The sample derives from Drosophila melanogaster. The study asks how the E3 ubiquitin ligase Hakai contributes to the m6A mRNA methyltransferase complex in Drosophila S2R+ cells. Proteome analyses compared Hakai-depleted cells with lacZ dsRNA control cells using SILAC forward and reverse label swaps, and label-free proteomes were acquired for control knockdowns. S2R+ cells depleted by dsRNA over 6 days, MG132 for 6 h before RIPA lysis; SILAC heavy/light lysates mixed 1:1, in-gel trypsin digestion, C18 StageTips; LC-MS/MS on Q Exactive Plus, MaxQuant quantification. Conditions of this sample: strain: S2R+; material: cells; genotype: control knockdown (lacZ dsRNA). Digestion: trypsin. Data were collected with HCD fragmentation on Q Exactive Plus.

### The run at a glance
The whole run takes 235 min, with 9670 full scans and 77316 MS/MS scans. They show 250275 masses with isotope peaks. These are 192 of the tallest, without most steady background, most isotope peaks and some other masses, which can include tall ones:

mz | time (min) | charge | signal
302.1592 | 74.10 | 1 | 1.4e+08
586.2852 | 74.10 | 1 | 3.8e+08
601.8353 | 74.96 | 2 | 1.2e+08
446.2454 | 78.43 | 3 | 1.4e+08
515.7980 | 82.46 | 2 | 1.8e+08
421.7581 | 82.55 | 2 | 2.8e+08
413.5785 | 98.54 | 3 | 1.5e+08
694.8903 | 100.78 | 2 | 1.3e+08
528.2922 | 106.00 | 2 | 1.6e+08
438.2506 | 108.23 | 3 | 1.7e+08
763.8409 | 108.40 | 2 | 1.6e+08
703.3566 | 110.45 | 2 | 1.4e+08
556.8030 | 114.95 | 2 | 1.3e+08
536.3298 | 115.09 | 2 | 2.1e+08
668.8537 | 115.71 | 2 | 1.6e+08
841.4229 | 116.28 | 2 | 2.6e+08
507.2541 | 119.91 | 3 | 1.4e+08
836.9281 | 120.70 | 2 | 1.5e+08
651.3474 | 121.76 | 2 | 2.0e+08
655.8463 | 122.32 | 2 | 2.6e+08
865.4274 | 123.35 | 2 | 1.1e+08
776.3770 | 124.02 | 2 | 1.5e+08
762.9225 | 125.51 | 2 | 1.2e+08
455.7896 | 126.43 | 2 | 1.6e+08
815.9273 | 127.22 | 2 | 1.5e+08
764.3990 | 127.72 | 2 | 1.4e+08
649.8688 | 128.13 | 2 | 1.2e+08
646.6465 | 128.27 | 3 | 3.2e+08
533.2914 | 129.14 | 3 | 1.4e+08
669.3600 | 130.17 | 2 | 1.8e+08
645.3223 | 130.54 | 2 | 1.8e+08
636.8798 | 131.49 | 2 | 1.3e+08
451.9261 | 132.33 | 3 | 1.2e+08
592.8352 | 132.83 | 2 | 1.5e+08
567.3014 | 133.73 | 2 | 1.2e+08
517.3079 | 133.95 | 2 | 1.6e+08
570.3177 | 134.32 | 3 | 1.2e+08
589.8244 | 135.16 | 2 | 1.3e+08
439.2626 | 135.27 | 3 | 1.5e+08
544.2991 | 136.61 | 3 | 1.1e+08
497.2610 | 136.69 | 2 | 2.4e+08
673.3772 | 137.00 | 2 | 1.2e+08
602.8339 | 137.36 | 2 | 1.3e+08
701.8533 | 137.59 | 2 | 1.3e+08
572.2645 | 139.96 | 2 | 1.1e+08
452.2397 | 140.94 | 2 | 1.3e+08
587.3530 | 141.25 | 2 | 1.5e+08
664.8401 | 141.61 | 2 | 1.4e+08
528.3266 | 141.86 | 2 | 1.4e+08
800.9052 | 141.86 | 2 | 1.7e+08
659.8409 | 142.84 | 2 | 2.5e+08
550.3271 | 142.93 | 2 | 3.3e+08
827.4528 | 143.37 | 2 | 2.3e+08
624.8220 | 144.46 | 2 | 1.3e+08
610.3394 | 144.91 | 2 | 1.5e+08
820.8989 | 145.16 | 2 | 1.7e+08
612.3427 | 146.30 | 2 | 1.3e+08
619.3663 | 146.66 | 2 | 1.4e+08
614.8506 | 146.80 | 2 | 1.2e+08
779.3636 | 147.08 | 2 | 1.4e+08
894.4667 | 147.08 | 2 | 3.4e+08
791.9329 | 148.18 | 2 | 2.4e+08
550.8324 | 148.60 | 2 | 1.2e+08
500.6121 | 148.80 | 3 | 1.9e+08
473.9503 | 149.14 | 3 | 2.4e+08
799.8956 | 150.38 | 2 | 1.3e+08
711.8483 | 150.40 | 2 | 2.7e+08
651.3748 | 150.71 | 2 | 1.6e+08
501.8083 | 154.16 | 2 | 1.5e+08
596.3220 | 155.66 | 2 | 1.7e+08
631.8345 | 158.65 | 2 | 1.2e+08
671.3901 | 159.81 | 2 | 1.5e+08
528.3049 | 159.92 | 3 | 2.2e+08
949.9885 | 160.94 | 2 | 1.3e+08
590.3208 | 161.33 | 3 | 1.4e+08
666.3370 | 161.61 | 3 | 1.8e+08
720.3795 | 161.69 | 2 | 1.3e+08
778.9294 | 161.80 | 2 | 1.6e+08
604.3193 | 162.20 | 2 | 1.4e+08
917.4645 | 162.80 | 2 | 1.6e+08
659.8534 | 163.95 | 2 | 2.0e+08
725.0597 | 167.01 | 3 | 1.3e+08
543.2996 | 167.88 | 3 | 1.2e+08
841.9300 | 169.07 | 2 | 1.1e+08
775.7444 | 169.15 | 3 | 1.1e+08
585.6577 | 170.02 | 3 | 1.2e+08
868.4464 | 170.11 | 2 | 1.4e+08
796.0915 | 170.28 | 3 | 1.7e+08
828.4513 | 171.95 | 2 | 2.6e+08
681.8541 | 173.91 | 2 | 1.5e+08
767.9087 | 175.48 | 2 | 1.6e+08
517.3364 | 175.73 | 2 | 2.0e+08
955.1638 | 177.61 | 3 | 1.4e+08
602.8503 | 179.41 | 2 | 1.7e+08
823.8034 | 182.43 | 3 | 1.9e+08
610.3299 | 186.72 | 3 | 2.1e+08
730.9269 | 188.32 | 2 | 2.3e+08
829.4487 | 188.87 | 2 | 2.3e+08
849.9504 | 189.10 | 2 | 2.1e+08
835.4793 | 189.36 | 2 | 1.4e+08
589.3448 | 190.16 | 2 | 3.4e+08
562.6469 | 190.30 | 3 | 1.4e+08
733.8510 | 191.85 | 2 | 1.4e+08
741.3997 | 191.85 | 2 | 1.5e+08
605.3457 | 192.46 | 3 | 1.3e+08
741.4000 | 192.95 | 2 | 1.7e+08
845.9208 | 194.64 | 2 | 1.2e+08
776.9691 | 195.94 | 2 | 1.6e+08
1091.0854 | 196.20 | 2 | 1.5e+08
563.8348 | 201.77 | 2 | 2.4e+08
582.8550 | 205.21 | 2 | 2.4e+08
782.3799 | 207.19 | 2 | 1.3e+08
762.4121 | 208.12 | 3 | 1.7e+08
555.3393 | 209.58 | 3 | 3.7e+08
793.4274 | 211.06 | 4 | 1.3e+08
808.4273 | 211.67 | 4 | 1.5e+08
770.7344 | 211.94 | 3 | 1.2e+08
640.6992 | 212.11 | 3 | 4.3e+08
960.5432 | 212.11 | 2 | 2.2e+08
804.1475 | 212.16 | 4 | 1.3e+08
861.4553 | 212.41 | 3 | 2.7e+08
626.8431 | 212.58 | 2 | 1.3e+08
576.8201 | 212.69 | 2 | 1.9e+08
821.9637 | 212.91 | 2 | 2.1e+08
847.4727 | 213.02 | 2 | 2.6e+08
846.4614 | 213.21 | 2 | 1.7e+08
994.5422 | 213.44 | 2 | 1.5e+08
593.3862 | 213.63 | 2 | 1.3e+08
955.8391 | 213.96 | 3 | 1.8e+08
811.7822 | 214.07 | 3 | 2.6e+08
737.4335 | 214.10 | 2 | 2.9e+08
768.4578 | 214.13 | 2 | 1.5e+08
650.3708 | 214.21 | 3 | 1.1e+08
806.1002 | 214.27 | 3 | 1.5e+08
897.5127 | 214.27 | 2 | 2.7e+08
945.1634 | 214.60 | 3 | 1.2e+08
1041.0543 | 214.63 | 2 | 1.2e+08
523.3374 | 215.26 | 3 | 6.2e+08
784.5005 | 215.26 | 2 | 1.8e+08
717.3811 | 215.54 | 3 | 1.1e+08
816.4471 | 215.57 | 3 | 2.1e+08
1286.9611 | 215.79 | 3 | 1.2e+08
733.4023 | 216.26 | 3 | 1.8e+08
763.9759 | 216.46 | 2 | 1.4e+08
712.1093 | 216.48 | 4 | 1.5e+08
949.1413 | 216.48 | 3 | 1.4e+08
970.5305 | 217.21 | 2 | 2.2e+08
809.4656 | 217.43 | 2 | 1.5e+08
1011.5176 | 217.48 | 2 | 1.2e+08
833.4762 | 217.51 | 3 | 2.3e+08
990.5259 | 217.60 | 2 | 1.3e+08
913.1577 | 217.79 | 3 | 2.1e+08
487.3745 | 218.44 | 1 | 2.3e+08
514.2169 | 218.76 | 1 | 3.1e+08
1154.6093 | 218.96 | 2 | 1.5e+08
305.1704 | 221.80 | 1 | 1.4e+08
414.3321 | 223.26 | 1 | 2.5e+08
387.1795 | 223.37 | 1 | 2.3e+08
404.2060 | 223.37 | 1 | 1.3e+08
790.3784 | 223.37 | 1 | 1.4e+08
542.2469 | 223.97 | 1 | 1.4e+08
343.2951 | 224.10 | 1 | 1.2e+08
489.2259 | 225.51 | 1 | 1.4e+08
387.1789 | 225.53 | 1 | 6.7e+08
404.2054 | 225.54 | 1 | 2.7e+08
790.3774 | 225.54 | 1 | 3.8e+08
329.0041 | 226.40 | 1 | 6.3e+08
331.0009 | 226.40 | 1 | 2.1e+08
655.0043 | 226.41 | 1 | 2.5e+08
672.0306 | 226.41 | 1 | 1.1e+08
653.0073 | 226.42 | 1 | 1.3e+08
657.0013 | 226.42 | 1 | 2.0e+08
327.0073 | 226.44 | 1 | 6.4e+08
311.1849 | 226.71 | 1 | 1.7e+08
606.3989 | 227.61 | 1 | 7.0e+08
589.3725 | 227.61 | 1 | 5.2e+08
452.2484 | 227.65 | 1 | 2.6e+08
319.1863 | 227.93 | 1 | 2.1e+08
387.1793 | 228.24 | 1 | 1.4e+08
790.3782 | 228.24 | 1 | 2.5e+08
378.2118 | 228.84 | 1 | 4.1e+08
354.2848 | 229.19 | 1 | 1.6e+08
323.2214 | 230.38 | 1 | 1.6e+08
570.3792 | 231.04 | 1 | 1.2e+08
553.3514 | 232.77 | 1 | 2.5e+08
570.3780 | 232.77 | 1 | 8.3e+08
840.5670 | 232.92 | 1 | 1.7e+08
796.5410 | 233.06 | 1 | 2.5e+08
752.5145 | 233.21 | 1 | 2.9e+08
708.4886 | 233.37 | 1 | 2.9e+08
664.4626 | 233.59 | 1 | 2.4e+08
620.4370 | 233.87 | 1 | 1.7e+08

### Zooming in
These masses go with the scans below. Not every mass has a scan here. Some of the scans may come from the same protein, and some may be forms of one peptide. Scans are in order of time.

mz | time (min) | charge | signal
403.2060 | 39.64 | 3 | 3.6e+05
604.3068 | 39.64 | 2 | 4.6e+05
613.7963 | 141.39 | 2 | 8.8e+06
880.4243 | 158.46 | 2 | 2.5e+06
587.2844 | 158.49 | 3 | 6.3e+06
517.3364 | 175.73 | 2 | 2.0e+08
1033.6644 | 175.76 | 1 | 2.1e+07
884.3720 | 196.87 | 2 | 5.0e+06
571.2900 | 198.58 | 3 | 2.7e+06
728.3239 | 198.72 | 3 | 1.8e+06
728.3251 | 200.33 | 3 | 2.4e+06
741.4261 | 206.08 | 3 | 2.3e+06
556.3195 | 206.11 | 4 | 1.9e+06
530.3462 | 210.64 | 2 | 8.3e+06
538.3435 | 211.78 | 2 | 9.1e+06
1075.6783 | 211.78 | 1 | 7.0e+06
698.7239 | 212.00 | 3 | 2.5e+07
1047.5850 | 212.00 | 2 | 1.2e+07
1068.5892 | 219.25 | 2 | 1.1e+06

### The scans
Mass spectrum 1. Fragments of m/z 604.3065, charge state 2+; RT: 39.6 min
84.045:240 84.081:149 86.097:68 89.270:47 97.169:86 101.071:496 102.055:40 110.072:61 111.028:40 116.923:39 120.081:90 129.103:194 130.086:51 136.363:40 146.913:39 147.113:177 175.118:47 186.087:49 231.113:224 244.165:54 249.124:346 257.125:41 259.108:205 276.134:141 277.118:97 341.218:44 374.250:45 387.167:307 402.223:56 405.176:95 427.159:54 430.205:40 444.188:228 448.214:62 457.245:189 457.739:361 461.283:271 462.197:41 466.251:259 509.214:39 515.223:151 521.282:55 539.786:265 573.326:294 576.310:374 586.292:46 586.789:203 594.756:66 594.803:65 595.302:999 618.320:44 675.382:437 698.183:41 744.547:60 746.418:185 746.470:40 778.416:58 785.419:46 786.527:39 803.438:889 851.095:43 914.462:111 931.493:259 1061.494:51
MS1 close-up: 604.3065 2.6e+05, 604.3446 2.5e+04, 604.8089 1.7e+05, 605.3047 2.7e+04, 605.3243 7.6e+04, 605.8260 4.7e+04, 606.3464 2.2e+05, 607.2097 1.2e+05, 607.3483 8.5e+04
Fragment ions: 147.113 -> y1 +K, 374.250 -> y3 +AR, 461.283 -> y4 +S, 576.310 -> y5 +D, 675.382 -> y6 +V, 746.418 -> y7 +A, 803.438 -> y8 +G, 402.223 -> y8++, 931.493 -> y9 +Q, 466.251 -> y9++, 539.786 -> y10++ +F, 277.118 -> b2 +EF, 405.176 -> b3 +Q, 462.197 -> b4 +G, 1061.494 -> b10, 129.103 -> y1-H2O, 130.086 -> y1-NH3, 785.419 -> y8-H2O, 914.462 -> y9-NH3, 457.245 -> y9-H2O++, 457.739 -> y9-NH3++, 259.108 -> b2-H2O, 387.167 -> b3-H2O, 444.188 -> b4-H2O, 515.223 -> b5-H2O, 102.055 -> a1, 249.124 -> a2, 595.302 -> prec-H2O++, 186.087 -> int. QG, 257.125 -> int. QGA, 276.134 -> int. FQ, 430.205 -> int. DSAR, 84.045 -> imm E-H2O, 84.081 -> imm K-NH3, 101.071 -> imm Q, 120.081 -> imm F
Assignment: EFQGAVDSARK [confident]
From: Clathrin heavy chain (Chc, P29742)

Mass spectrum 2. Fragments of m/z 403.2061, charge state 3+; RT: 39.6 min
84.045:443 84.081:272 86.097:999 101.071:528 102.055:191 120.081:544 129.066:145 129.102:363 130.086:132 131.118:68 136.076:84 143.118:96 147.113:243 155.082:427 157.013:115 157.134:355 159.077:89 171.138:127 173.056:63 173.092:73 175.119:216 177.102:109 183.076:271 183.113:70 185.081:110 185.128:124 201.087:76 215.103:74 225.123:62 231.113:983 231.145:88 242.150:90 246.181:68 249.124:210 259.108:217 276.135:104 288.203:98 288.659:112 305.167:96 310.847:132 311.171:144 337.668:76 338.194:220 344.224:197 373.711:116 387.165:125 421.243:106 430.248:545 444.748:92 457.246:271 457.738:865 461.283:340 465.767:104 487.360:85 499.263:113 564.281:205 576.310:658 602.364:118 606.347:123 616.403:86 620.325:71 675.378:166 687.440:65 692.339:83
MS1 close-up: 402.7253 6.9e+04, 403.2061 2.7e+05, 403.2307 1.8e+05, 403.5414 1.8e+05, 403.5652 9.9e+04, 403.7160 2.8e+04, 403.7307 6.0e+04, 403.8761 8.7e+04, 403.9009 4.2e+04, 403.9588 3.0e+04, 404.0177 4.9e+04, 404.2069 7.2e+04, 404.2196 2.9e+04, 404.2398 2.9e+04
Same neutral mass as scan 1, at another charge and at about the same time. Recurring here: that scan's y1, y4, y5 and y6.
Fragment ions: 147.113 -> y1 +K, 461.283 -> y4 +SAR, 231.145 -> y4++, 576.310 -> y5 +D, 288.659 -> y5++, 675.378 -> y6 +V, 338.194 -> y6++, 373.711 -> y7++ +A, 311.171 -> y9+++ +QG, 129.102 -> y1-H2O, 130.086 -> y1-NH3, 457.246 -> y9-H2O++, 457.738 -> y9-NH3++, 259.108 -> b2-H2O, 387.165 -> b3-H2O, 102.055 -> a1, 249.124 -> a2, 84.045 -> imm E-H2O, 84.081 -> imm K-NH3, 101.071 -> imm Q, 120.081 -> imm F
Assignment: EFQGAVDSARK [confident]
From: Clathrin heavy chain (Chc, P29742)

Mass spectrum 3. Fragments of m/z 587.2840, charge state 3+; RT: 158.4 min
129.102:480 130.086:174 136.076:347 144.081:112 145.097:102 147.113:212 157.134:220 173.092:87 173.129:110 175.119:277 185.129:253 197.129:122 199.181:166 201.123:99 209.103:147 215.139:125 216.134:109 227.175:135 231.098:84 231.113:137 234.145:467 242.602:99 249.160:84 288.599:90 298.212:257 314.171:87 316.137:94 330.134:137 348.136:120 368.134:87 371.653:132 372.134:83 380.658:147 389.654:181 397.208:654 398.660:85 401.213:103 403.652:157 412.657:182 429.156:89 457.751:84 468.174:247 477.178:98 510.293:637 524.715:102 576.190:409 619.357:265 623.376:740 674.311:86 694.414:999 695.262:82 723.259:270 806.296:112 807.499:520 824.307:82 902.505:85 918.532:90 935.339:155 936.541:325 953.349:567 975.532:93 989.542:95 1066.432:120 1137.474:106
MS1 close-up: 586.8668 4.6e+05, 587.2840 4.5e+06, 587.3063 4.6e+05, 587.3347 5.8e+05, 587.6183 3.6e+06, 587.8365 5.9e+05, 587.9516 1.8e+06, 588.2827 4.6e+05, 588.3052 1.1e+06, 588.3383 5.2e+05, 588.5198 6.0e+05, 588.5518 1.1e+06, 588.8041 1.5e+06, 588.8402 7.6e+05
Fragment ions: 147.113 -> y1 +K, 234.145 -> y2 +S, 397.208 -> y3 +Y, 510.293 -> y4 +L, 623.376 -> y5 +I, 694.414 -> y6 +A, 807.499 -> y7 +L, 936.541 -> y8 +E, 209.103 -> b2 +AH, 372.134 -> b3 +M[+31.9898], 429.156 -> b4 +G, 576.190 -> b5 +M[+15.9949], 288.599 -> b5++, 723.259 -> b6 +F, 824.307 -> b7 +T, 412.657 -> b7++, 953.349 -> b8 +E, 477.178 -> b8++, 1066.432 -> b9 +L, 1137.474 -> b10 +A, 129.102 -> y1-H2O, 130.086 -> y1-NH3, 216.134 -> y2-H2O, 918.532 -> y8-H2O, 806.296 -> b7-H2O, 403.652 -> b7-H2O++, 935.339 -> b8-H2O, 468.174 -> b8-H2O++, 524.715 -> b9-H2O++, 695.262 -> a6, 157.134 -> int. LA-CO, 185.129 -> int. LA, 199.181 -> int. IL-CO, 227.175 -> int. IL, 231.098 -> int. TE, 298.212 -> int. LAI, 314.171 -> int. ELA, 136.076 -> imm Y
Assignment: AHM[+31.9898]GM[+15.9949]FTELAILYSK [fairly confident]
From: Clathrin heavy chain (Chc, P29742)

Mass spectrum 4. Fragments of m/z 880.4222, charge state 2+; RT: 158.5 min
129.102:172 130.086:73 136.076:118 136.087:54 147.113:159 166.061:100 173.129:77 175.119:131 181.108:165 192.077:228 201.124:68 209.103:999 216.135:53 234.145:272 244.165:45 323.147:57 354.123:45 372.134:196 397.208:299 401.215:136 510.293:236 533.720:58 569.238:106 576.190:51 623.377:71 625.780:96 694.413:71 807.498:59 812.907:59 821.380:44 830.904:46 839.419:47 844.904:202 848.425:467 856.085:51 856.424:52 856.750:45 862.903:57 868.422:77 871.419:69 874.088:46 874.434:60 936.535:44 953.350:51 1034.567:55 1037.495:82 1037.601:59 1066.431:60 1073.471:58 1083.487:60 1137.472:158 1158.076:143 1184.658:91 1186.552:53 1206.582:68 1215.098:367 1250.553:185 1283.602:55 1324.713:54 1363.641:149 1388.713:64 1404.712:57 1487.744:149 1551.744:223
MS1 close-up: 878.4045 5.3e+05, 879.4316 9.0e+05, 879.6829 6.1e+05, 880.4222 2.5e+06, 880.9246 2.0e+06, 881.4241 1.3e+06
The same neutral mass as scan 3, in a different charge state and at about the same time. Shared peaks include scan 3's y1, y2, y3, y4, y5, y6, y7 and y8.
Fragment ions: 147.113 -> y1 +K, 234.145 -> y2 +S, 397.208 -> y3 +Y, 510.293 -> y4 +L, 623.377 -> y5 +I, 694.413 -> y6 +A, 807.498 -> y7 +L, 936.535 -> y8 +E, 1184.658 -> y10 +FT, 1388.713 -> y12 +GM[+15.9949], 1551.744 -> y13 +M[+31.9898], 844.904 -> y14++ +H, 209.103 -> b2 +AH, 372.134 -> b3 +M[+31.9898], 576.190 -> b5 +GM[+15.9949], 953.350 -> b8 +FTE, 1066.431 -> b9 +L, 533.720 -> b9++, 1137.472 -> b10 +A, 569.238 -> b10++, 1250.553 -> b11 +I, 625.780 -> b11++, 1363.641 -> b12 +L, 129.102 -> y1-H2O, 130.086 -> y1-NH3, 216.135 -> y2-H2O, 1324.713 -> y12-CH4SO, 1487.744 -> y13-CH4SO, 812.907 -> y14-CH4SO++, 354.123 -> b3-H2O, 1073.471 -> b10-CH4SO, 1186.552 -> b11-CH4SO, 181.108 -> a2, 848.425 -> prec-CH4SO++, 871.419 -> prec-H2O++, 136.076 -> imm Y
Assignment: AHM[+31.9898]GM[+15.9949]FTELAILYSK [fairly confident]
From: Clathrin heavy chain (Chc, P29742)

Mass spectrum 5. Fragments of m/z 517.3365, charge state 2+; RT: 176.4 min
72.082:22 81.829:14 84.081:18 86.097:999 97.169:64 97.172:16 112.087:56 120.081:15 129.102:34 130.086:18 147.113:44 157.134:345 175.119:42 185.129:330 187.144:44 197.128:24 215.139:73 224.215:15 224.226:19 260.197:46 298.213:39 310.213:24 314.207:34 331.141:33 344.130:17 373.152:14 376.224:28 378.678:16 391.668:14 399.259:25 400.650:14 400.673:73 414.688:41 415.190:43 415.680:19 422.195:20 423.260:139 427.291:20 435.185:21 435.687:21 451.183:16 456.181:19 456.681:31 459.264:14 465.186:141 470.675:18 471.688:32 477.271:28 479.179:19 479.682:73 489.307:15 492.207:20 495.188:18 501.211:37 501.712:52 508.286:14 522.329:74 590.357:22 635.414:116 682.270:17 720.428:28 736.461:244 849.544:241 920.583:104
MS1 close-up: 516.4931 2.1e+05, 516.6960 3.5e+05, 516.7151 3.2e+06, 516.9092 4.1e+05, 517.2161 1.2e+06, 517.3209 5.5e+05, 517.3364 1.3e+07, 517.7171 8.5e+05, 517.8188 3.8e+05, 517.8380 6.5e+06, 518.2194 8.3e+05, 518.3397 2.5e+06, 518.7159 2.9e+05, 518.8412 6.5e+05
Fragment ions: 147.113 -> y1 +K, 260.197 -> y2 +L, 423.260 -> y3 +Y, 522.329 -> y4 +V, 635.414 -> y5 +L, 736.461 -> y6 +T, 849.544 -> y7 +I, 920.583 -> y8 +A, 185.129 -> b2 +LA, 298.213 -> b3 +I, 399.259 -> b4 +T, 129.102 -> y1-H2O, 130.086 -> y1-NH3, 157.134 -> a2, 187.144 -> int. IT-CO, 197.128 -> int. IT-H2O, 215.139 -> int. IT, 314.207 -> int. TLV, 376.224 -> int. LVY, 427.291 -> int. ITLV, 477.271 -> int. TLVY, 489.307 -> int. LVYL, 72.082 -> imm V, 84.081 -> imm K-NH3, 86.097 -> imm L/I
Assignment: LAITLVYLK [confident]
From: Clathrin heavy chain (Chc, P29742)

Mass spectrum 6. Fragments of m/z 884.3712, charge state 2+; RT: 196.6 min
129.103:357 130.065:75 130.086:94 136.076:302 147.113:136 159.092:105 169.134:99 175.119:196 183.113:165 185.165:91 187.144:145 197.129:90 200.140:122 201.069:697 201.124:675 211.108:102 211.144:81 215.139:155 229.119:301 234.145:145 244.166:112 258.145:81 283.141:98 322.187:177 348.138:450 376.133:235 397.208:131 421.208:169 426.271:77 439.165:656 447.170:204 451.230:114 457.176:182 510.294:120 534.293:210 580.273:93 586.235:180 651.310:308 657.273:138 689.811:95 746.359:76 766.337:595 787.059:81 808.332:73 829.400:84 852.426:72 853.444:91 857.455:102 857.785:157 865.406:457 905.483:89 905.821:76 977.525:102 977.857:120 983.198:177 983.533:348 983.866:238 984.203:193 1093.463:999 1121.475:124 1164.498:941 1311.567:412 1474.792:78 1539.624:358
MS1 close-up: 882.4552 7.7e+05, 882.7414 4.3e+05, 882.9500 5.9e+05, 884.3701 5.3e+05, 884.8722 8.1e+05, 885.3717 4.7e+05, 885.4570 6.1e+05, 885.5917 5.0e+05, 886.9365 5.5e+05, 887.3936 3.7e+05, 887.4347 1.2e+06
Fragment ions: 175.119 -> y1 +R, 322.187 -> y2 +F, 451.230 -> y3 +E, 580.273 -> y4 +E, 651.310 -> y5 +A, 766.337 -> y6 +D, 865.406 -> y7 +V, 1093.463 -> y8 +C[+125.0477], 1164.498 -> y9 +A, 1311.567 -> y10 +F, 1539.624 -> y11 +C[+125.0477], 229.119 -> b2 +EV, 457.176 -> b3 +C[+125.0477], 211.108 -> b2-H2O, 439.165 -> b3-H2O, 586.235 -> b4-H2O, 657.273 -> b5-H2O, 201.124 -> a2, 348.138 -> int. C[+125.0477]F-CO, 376.133 -> int. C[+125.0477]F, 447.170 -> int. C[+125.0477]FA
Assignment: EVC[+125.0477]FAC[+125.0477]VDAEEFR [confident]
From: Clathrin heavy chain (Chc, P29742)

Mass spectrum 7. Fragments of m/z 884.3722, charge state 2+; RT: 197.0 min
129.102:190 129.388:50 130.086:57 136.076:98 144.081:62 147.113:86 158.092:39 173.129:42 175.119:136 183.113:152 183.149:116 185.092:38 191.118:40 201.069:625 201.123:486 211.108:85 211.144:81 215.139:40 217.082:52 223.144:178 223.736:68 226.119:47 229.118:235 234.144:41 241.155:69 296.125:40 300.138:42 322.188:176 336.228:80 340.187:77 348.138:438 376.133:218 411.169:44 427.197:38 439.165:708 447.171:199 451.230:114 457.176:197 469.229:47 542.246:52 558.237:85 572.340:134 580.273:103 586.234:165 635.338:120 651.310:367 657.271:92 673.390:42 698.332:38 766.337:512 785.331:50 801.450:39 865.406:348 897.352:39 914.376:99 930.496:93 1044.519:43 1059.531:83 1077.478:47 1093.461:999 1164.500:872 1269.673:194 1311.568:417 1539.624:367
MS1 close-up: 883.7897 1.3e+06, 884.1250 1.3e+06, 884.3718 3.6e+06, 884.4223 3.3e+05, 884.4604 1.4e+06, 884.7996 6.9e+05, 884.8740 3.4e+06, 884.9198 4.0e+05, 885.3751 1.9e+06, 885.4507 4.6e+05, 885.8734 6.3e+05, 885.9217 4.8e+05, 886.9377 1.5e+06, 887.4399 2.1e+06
The same precursor as scan 6 and at about the same time. Shared peaks include that scan's y4, y5, y6, y7, y8, y9, y10 and y11.
Fragment ions: 175.119 -> y1 +R, 322.188 -> y2 +F, 451.230 -> y3 +E, 580.273 -> y4 +E, 651.310 -> y5 +A, 766.337 -> y6 +D, 865.406 -> y7 +V, 1093.461 -> y8 +C[+125.0477], 1164.500 -> y9 +A, 1311.568 -> y10 +F, 1539.624 -> y11 +C[+125.0477], 229.118 -> b2 +EV, 457.176 -> b3 +C[+125.0477], 158.092 -> y1-NH3, 211.108 -> b2-H2O, 439.165 -> b3-H2O, 586.234 -> b4-H2O, 657.271 -> b5-H2O, 201.123 -> a2, 348.138 -> int. C[+125.0477]F-CO, 376.133 -> int. C[+125.0477]F, 447.171 -> int. C[+125.0477]FA
Assignment: EVC[+125.0477]FAC[+125.0477]VDAEEFR [confident]
From: Clathrin heavy chain (Chc, P29742)

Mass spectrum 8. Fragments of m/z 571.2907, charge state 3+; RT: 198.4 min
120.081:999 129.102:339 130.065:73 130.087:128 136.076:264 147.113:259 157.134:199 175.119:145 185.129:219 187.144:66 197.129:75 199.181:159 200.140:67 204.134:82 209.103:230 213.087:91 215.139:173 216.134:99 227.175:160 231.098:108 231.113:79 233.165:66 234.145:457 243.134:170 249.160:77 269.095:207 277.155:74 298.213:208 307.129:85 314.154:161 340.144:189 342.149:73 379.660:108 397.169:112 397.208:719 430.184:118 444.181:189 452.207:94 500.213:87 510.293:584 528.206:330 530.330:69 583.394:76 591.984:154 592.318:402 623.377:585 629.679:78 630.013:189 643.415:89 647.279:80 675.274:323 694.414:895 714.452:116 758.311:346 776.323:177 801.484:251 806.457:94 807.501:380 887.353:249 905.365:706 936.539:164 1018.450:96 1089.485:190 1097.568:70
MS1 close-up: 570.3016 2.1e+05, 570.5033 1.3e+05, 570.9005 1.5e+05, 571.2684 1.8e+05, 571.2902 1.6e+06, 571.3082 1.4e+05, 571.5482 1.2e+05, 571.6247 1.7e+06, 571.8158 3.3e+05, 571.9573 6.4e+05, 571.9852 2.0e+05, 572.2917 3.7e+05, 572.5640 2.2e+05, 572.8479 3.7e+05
Compared with scan 4, this peptide measures about 47.98 Da lighter. Recurring here: that scan's y1, y2, y3, y4, y5, y6, y7 and y8. Shifted by that mass: scan 4's b5 to 528.206, b8 to 905.365, b9 to 1018.450, b10 to 1089.485.
Fragment ions: 147.113 -> y1 +K, 234.145 -> y2 +S, 397.208 -> y3 +Y, 510.293 -> y4 +L, 623.377 -> y5 +I, 694.414 -> y6 +A, 807.501 -> y7 +L, 936.539 -> y8 +E, 209.103 -> b2 +AH, 340.144 -> b3 +M, 397.169 -> b4 +G, 528.206 -> b5 +M, 675.274 -> b6 +F, 776.323 -> b7 +T, 905.365 -> b8 +E, 1018.450 -> b9 +L, 1089.485 -> b10 +A, 129.102 -> y1-H2O, 130.087 -> y1-NH3, 216.134 -> y2-H2O, 758.311 -> b7-H2O, 379.660 -> b7-H2O++, 887.353 -> b8-H2O, 444.181 -> b8-H2O++, 500.213 -> a5, 647.279 -> a6, 157.134 -> int. LA-CO, 185.129 -> int. LA, 199.181 -> int. IL-CO, 213.087 -> int. TE-H2O, 215.139 -> int. EL-CO, 227.175 -> int. IL, 231.098 -> int. TE, 243.134 -> int. EL, 249.160 -> int. LY-CO, 277.155 -> int. LY, 298.213 -> int. LAI, 120.081 -> imm F, 136.076 -> imm Y
Assignment: AHMGMFTELAILYSK [confident]
From: Clathrin heavy chain (Chc, P29742)

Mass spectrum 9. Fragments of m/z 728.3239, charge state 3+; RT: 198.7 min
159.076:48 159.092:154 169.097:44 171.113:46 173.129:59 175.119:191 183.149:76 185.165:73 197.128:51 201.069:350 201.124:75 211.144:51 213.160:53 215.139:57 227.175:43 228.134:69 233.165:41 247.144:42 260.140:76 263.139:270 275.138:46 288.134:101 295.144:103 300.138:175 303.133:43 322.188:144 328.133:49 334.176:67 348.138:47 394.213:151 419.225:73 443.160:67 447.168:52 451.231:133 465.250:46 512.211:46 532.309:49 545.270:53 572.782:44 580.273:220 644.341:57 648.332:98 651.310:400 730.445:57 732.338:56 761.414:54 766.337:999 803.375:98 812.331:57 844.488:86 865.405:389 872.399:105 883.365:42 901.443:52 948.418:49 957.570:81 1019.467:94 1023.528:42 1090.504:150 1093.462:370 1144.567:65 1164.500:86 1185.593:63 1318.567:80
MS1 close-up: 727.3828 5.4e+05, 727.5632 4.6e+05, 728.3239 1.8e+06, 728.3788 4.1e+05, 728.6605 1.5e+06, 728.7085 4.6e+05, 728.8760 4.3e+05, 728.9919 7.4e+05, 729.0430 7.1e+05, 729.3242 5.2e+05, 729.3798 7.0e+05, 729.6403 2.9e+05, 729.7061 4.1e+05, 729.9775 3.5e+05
Compared with scan 7, this peptide measures about 415.22 Da heavier. The peaks in common include that scan's y2, y3, y4, y5, y6, y7, y8 and y9. Shifted by that mass: scan 7's b2 to 644.341 (b5 here), b3 to 872.399 (b6 here).
Fragment ions: 175.119 -> y1 +R, 322.188 -> y2 +F, 451.231 -> y3 +E, 580.273 -> y4 +E, 651.310 -> y5 +A, 766.337 -> y6 +D, 865.405 -> y7 +V, 1093.462 -> y8 +C[+125.0477], 1164.500 -> y9 +A, 948.418 -> y14++, 288.134 -> b2 +TW, 545.270 -> b4 +KE, 644.341 -> b5 +V, 872.399 -> b6 +C[+125.0477], 1019.467 -> b7 +F, 1090.504 -> b8 +A, 1318.567 -> b9 +C[+125.0477], 260.140 -> a2, 300.138 -> int. VC[+125.0477]-CO, 328.133 -> int. VC[+125.0477], 443.160 -> int. C[+125.0477]VD, 447.168 -> int. C[+125.0477]FA, 159.092 -> imm W
Assignment: TWKEVC[+125.0477]FAC[+125.0477]VDAEEFR [confident]
From: Clathrin heavy chain (Chc, P29742)
Likely co-fragmented peptide: HDSTAWNASGSILNTLQQLK, 3+, precursor 728.71. Ions: 512.211 -> b5, 730.445 -> y6, 812.331 -> b7, 844.488 -> y7, 883.365 -> b8, 957.570 -> y8

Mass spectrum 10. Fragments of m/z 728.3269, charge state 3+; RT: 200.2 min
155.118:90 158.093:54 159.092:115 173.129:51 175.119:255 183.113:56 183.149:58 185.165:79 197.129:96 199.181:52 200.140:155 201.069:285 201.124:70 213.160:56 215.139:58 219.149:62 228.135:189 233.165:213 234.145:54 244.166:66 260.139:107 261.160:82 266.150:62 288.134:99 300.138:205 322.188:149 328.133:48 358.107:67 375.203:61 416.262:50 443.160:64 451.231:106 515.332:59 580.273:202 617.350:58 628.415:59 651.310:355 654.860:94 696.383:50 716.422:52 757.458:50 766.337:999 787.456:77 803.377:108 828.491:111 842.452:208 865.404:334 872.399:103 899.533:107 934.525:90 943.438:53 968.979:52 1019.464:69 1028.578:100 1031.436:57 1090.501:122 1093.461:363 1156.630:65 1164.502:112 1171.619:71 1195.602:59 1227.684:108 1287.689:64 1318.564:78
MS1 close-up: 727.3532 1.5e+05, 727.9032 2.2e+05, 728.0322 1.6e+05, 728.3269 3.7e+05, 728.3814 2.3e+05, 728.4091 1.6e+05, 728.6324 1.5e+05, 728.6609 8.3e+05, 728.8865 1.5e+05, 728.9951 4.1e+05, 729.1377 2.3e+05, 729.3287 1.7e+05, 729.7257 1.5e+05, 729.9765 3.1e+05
Same precursor as scan 9. Shared peaks include scan 9's y2, y3, y4, y5, y6, y7, y8 and y9.
Fragment ions: 175.119 -> y1 +R, 322.188 -> y2 +F, 451.231 -> y3 +E, 580.273 -> y4 +E, 651.310 -> y5 +A, 766.337 -> y6 +D, 865.404 -> y7 +V, 1093.461 -> y8 +C[+125.0477], 1164.502 -> y9 +A, 288.134 -> b2 +TW, 872.399 -> b6, 1019.464 -> b7 +F, 1090.501 -> b8 +A, 1318.564 -> b9 +C[+125.0477], 158.093 -> y1-NH3, 260.139 -> a2, 300.138 -> int. VC[+125.0477]-CO, 328.133 -> int. VC[+125.0477], 443.160 -> int. C[+125.0477]VD, 159.092 -> imm W
Assignment: TWKEVC[+125.0477]FAC[+125.0477]VDAEEFR [confident]
From: Clathrin heavy chain (Chc, P29742)

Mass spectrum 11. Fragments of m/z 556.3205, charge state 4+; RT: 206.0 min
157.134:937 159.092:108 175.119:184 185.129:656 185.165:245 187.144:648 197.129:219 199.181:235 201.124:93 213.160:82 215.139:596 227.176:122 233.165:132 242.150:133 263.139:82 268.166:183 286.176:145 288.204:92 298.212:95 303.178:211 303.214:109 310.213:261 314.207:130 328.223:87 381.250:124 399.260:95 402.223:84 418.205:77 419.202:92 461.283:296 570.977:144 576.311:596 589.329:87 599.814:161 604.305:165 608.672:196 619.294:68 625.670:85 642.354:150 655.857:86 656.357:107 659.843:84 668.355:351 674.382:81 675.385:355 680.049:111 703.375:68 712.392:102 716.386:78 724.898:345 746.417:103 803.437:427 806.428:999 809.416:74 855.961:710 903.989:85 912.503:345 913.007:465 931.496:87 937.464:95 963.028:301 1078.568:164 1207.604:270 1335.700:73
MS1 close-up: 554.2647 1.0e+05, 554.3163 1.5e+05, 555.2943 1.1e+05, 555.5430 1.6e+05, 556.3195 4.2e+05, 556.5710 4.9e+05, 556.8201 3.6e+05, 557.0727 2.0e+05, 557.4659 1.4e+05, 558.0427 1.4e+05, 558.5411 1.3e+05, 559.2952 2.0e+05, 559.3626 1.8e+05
Relative to scan 1, this peptide measures about 1014.65 Da heavier. Shared peaks include scan 1's y4, y5, y6, y7, y8, y8++ and y9.
Fragment ions: 303.214 -> y2 +RK, 461.283 -> y4 +SA, 576.311 -> y5 +D, 675.385 -> y6 +V, 746.417 -> y7 +A, 803.437 -> y8 +G, 402.223 -> y8++, 931.496 -> y9 +Q, 1078.568 -> y10 +F, 1207.604 -> y11 +E, 604.305 -> y11++, 1335.700 -> y12 +K, 668.355 -> y12++, 724.898 -> y13++ +L, 806.428 -> y14++ +Y, 855.961 -> y15++ +V, 570.977 -> y15+++, 912.503 -> y16++ +L, 608.672 -> y16+++, 963.028 -> y17++ +T, 642.354 -> y17+++, 680.049 -> y18+++ +I, 185.129 -> b2 +LA, 298.212 -> b3 +I, 399.260 -> b4 +T, 659.843 -> y12-NH3++, 716.386 -> y13-NH3++, 903.989 -> y16-NH3++, 381.250 -> b4-H2O, 157.134 -> a2, 185.165 -> int. LV-CO, 187.144 -> int. IT-CO, 197.129 -> int. IT-H2O, 213.160 -> int. LV, 215.139 -> int. IT, 263.139 -> int. VY, 268.166 -> int. AIT-H2O, 286.176 -> int. AIT, 310.213 -> int. ITL-H2O, 314.207 -> int. TLV, 328.223 -> int. ITL, 913.007 -> y16++ isotope
Assignment: LAITLVYLKEFQGAVDSARK [confident]
From: Clathrin heavy chain (Chc, P29742)

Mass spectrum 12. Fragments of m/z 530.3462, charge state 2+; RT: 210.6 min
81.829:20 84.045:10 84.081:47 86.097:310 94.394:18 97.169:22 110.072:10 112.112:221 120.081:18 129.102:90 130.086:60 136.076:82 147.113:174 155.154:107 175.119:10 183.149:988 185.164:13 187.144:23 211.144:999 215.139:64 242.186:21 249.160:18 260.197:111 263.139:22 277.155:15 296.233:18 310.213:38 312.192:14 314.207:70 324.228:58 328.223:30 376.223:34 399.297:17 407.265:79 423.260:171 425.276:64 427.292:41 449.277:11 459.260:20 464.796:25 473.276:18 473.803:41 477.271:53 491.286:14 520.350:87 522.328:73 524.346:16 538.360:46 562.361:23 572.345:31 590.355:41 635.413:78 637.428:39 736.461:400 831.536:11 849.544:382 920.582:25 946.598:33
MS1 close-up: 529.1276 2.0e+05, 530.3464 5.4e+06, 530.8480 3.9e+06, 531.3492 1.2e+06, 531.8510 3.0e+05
Against scan 5, this peptide measures about 26.02 Da heavier. The peaks in common include that scan's y1, y2, y3, y4, y5, y6, y7 and y8. Shifted by that mass: that scan's b2 to 211.144, b3 to 324.228, b4 to 425.276.
Fragment ions: 147.113 -> y1 +K, 260.197 -> y2 +L, 423.260 -> y3 +Y, 522.328 -> y4 +V, 635.413 -> y5 +L, 736.461 -> y6 +T, 849.544 -> y7 +I, 920.582 -> y8 +A, 211.144 -> b2 +[+26.0157]-LA, 324.228 -> b3 +I, 425.276 -> b4 +T, 538.360 -> b5 +L, 637.428 -> b6 +V, 129.102 -> y1-H2O, 130.086 -> y1-NH3, 242.186 -> y2-H2O, 831.536 -> y7-H2O, 407.265 -> b4-H2O, 520.350 -> b5-H2O, 112.112 -> a1, 183.149 -> a2, 296.233 -> a3, 187.144 -> int. IT-CO, 215.139 -> int. IT, 249.160 -> int. YL-CO, 263.139 -> int. VY, 277.155 -> int. YL, 310.213 -> int. ITL-H2O, 314.207 -> int. TLV, 328.223 -> int. ITL, 376.223 -> int. LVY, 427.292 -> int. ITLV, 477.271 -> int. TLVY, 84.081 -> imm K-NH3, 86.097 -> imm L/I, 136.076 -> imm Y
Assignment: [+26.0157]-LAITLVYLK [leaning]
From: Clathrin heavy chain (Chc, P29742), if the peptide is right

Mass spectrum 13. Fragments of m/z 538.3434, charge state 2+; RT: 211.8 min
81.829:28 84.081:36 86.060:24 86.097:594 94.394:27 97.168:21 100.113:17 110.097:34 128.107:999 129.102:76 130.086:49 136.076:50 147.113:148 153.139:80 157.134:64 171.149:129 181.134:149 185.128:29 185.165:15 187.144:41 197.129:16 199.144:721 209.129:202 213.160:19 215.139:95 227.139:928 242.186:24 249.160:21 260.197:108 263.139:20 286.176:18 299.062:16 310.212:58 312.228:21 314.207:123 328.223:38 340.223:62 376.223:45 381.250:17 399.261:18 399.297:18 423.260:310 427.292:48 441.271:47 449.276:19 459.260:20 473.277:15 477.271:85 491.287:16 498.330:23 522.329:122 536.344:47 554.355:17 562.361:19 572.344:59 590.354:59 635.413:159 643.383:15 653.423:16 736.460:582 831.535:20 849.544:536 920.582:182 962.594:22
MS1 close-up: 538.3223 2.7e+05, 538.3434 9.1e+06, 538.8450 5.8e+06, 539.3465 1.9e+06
Relative to scan 5, the neutral mass is about 42.01 Da heavier. Recurring here: that scan's y1, y2, y3, y4, y5, y6, y7 and y8. Shifted by that mass: scan 5's b2 to 227.139, b3 to 340.223, b4 to 441.271.
Fragment ions: 147.113 -> y1 +K, 260.197 -> y2 +L, 423.260 -> y3 +Y, 522.329 -> y4 +V, 635.413 -> y5 +L, 736.460 -> y6 +T, 849.544 -> y7 +I, 920.582 -> y8 +A, 227.139 -> b2 +[+42.0106]-LA, 340.223 -> b3 +I, 441.271 -> b4 +T, 554.355 -> b5 +L, 653.423 -> b6 +V, 129.102 -> y1-H2O, 130.086 -> y1-NH3, 242.186 -> y2-H2O, 831.535 -> y7-H2O, 209.129 -> b2-H2O, 536.344 -> b5-H2O, 128.107 -> a1, 199.144 -> a2, 312.228 -> a3, 157.134 -> int. AI-CO, 185.128 -> int. AI, 185.165 -> int. LV-CO, 187.144 -> int. IT-CO, 197.129 -> int. IT-H2O, 213.160 -> int. LV, 215.139 -> int. IT, 263.139 -> int. VY, 286.176 -> int. AIT, 310.212 -> int. ITL-H2O, 314.207 -> int. TLV, 328.223 -> int. ITL, 376.223 -> int. LVY, 399.261 -> int. AITL, 427.292 -> int. ITLV, 477.271 -> int. TLVY, 84.081 -> imm K-NH3, 86.097 -> imm L/I, 136.076 -> imm Y
Assignment: [+42.0106]-LAITLVYLK [fairly confident]
From: Clathrin heavy chain (Chc, P29742)

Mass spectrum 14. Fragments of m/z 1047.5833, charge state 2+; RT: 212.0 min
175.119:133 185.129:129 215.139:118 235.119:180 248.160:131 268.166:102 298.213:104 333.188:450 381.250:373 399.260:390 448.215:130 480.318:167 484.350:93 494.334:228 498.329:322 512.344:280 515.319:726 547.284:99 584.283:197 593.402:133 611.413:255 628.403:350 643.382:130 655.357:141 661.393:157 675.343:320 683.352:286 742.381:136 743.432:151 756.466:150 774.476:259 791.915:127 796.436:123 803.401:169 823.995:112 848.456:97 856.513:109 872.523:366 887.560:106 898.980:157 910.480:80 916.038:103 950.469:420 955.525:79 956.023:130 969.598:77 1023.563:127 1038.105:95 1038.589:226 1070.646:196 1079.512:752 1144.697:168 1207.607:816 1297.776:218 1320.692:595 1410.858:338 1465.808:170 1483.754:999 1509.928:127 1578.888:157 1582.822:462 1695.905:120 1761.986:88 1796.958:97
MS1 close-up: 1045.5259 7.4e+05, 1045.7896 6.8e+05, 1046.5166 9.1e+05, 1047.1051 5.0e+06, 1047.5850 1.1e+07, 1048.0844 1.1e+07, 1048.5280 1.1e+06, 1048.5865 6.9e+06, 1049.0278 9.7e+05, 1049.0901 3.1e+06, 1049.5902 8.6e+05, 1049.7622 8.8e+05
Compared with scan 11, this peptide measures about 128.10 Da lighter. The peaks in common include that scan's b2, b3 and b4. Shifted by that mass: scan 11's y2 to 175.119 (y1 here), y4 to 333.188 (y3 here), y5 to 448.215 (y4 here), y6 to 547.284 (y5 here), y8 to 675.343 (y7 here).
Fragment ions: 175.119 -> y1 +R, 333.188 -> y3 +SA, 448.215 -> y4 +D, 547.284 -> y5 +V, 675.343 -> y7 +GA, 803.401 -> y8 +Q, 950.469 -> y9 +F, 1079.512 -> y10 +E, 1207.607 -> y11 +K, 1320.692 -> y12 +L, 1483.754 -> y13 +Y, 742.381 -> y13++, 1582.822 -> y14 +V, 791.915 -> y14++, 1695.905 -> y15 +L, 848.456 -> y15++, 1796.958 -> y16 +T, 898.980 -> y16++, 955.525 -> y17++ +I, 185.129 -> b2 +LA, 298.213 -> b3 +I, 399.260 -> b4 +T, 512.344 -> b5 +L, 611.413 -> b6 +V, 774.476 -> b7 +Y, 887.560 -> b8 +L, 1144.697 -> b10 +KE, 1761.986 -> b16, 381.250 -> b4-H2O, 494.334 -> b5-H2O, 593.402 -> b6-H2O, 756.466 -> b7-H2O, 484.350 -> a5, 215.139 -> int. IT, 956.023 -> y17++ isotope
Assignment: LAITLVYLKEFQGAVDSAR [confident]
From: Clathrin heavy chain (Chc, P29742)

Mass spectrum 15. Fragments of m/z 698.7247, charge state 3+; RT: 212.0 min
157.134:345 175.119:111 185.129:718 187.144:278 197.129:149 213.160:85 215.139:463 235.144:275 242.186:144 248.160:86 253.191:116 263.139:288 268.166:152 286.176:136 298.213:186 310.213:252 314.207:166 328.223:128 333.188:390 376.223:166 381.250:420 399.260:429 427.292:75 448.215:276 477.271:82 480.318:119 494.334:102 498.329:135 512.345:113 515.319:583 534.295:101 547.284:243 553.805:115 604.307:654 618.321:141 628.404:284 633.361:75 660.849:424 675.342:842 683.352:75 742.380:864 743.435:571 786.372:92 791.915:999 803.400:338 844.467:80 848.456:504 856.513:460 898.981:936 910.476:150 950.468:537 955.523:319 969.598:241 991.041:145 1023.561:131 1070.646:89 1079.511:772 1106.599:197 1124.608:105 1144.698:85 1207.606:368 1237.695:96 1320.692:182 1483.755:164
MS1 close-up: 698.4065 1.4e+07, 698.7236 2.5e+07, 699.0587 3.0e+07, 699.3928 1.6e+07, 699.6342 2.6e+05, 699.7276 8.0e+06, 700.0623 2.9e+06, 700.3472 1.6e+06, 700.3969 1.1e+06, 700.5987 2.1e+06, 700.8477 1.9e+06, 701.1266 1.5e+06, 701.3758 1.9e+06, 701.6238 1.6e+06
Same neutral mass as scan 14, in a different charge state and at about the same time. Recurring here: scan 14's y11, y12, y13, y13++, y14++, y15++, y16++ and y17++.
Fragment ions: 175.119 -> y1 +R, 333.188 -> y3 +SA, 448.215 -> y4 +D, 547.284 -> y5 +V, 618.321 -> y6 +A, 675.342 -> y7 +G, 803.400 -> y8 +Q, 950.468 -> y9 +F, 1079.511 -> y10 +E, 1207.606 -> y11 +K, 604.307 -> y11++, 1320.692 -> y12 +L, 660.849 -> y12++, 1483.755 -> y13 +Y, 742.380 -> y13++, 791.915 -> y14++ +V, 848.456 -> y15++ +L, 898.981 -> y16++ +T, 955.523 -> y17++ +I, 991.041 -> y18++ +A, 185.129 -> b2 +LA, 298.213 -> b3 +I, 399.260 -> b4 +T, 512.345 -> b5 +L, 1144.698 -> b10, 786.372 -> y8-NH3, 381.250 -> b4-H2O, 494.334 -> b5-H2O, 157.134 -> a2, 187.144 -> int. IT-CO, 197.129 -> int. IT-H2O, 213.160 -> int. LV, 215.139 -> int. IT, 235.144 -> int. VY-CO, 242.186 -> int. LK, 263.139 -> int. VY, 268.166 -> int. AIT-H2O, 286.176 -> int. AIT, 310.213 -> int. ITL-H2O, 314.207 -> int. TLV, 328.223 -> int. ITL, 376.223 -> int. LVY, 427.292 -> int. ITLV, 477.271 -> int. TLVY, 534.295 -> int. YLKE
Assignment: LAITLVYLKEFQGAVDSAR [confident]
From: Clathrin heavy chain (Chc, P29742)

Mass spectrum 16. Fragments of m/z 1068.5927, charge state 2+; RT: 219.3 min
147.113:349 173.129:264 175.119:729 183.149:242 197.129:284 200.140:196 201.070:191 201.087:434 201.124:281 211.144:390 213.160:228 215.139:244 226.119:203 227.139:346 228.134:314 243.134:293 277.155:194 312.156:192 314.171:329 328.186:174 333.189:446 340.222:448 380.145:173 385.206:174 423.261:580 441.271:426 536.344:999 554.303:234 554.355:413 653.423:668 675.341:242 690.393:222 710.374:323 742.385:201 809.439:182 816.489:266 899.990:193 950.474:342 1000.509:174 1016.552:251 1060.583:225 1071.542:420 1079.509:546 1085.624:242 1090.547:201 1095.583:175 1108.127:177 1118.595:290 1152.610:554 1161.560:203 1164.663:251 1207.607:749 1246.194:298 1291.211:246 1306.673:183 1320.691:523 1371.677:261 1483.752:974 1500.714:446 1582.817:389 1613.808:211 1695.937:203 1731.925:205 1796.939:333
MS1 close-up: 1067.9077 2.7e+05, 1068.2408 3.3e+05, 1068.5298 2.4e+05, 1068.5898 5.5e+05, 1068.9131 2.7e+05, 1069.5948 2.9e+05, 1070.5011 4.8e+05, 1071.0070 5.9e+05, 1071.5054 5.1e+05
Against scan 15, this peptide measures about 42.02 Da heavier. Recurring here: scan 15's y3, y7, y9, y10, y11, y12, y13 and y13++. Shifted by that mass: scan 15's b3 to 340.222, b4 to 441.271, b5 to 554.355.
Fragment ions: 175.119 -> y1 +R, 333.189 -> y3 +SA, 675.341 -> y7, 950.474 -> y9 +FQ, 1079.509 -> y10 +E, 1207.607 -> y11 +K, 1320.691 -> y12 +L, 1483.752 -> y13 +Y, 742.385 -> y13++, 1582.817 -> y14 +V, 1796.939 -> y16 +TL, 227.139 -> b2 +[+42.0106]-LA, 340.222 -> b3 +I, 441.271 -> b4 +T, 554.355 -> b5 +L, 653.423 -> b6 +V, 816.489 -> b7 +Y, 423.261 -> b4-H2O, 536.344 -> b5-H2O, 197.129 -> int. IT-H2O, 213.160 -> int. LV, 215.139 -> int. IT, 228.134 -> int. GAV, 277.155 -> int. YL
Assignment: [+42.0106]-LAITLVYLKEFQGAVDSAR [fairly confident]
From: Clathrin heavy chain (Chc, P29742)

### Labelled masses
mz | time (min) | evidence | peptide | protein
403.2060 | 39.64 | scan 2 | EFQGAVDSARK | Chc
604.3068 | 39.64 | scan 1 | EFQGAVDSARK | Chc
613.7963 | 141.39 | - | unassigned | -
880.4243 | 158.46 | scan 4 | AHM[+31.9898]GM[+15.9949]FTELAILYSK | Chc
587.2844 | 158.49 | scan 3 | AHM[+31.9898]GM[+15.9949]FTELAILYSK | Chc
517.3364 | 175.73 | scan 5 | LAITLVYLK | Chc
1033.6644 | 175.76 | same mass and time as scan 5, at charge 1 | LAITLVYLK | Chc
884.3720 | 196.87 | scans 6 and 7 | EVC[+125.0477]FAC[+125.0477]VDAEEFR | Chc
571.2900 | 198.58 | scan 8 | AHMGMFTELAILYSK | Chc
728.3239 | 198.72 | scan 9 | TWKEVC[+125.0477]FAC[+125.0477]VDAEEFR | Chc
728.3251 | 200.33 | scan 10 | TWKEVC[+125.0477]FAC[+125.0477]VDAEEFR | Chc
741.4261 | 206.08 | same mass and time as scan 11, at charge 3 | LAITLVYLKEFQGAVDSARK | Chc
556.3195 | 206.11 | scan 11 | LAITLVYLKEFQGAVDSARK | Chc
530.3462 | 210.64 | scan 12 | [+26.0157]-LAITLVYLK (uncertain) | Chc, if the peptide is right
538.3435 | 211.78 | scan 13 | [+42.0106]-LAITLVYLK | Chc
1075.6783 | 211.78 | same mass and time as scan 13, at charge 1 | [+42.0106]-LAITLVYLK | Chc
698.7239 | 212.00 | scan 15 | LAITLVYLKEFQGAVDSAR | Chc
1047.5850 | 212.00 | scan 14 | LAITLVYLKEFQGAVDSAR | Chc
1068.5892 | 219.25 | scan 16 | [+42.0106]-LAITLVYLKEFQGAVDSAR | Chc

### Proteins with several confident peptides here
- Scans 1, 2, 3, 4, 5, 6, 7, 8, 9, 10, 11, 13, 14, 15 and 16: 7 peptides of Clathrin heavy chain (Chc, P29742). These scans cover residues 1228-1247, 1253-1268 and 1313-1327 of its 1678 residues. Scan 12 may belong here too.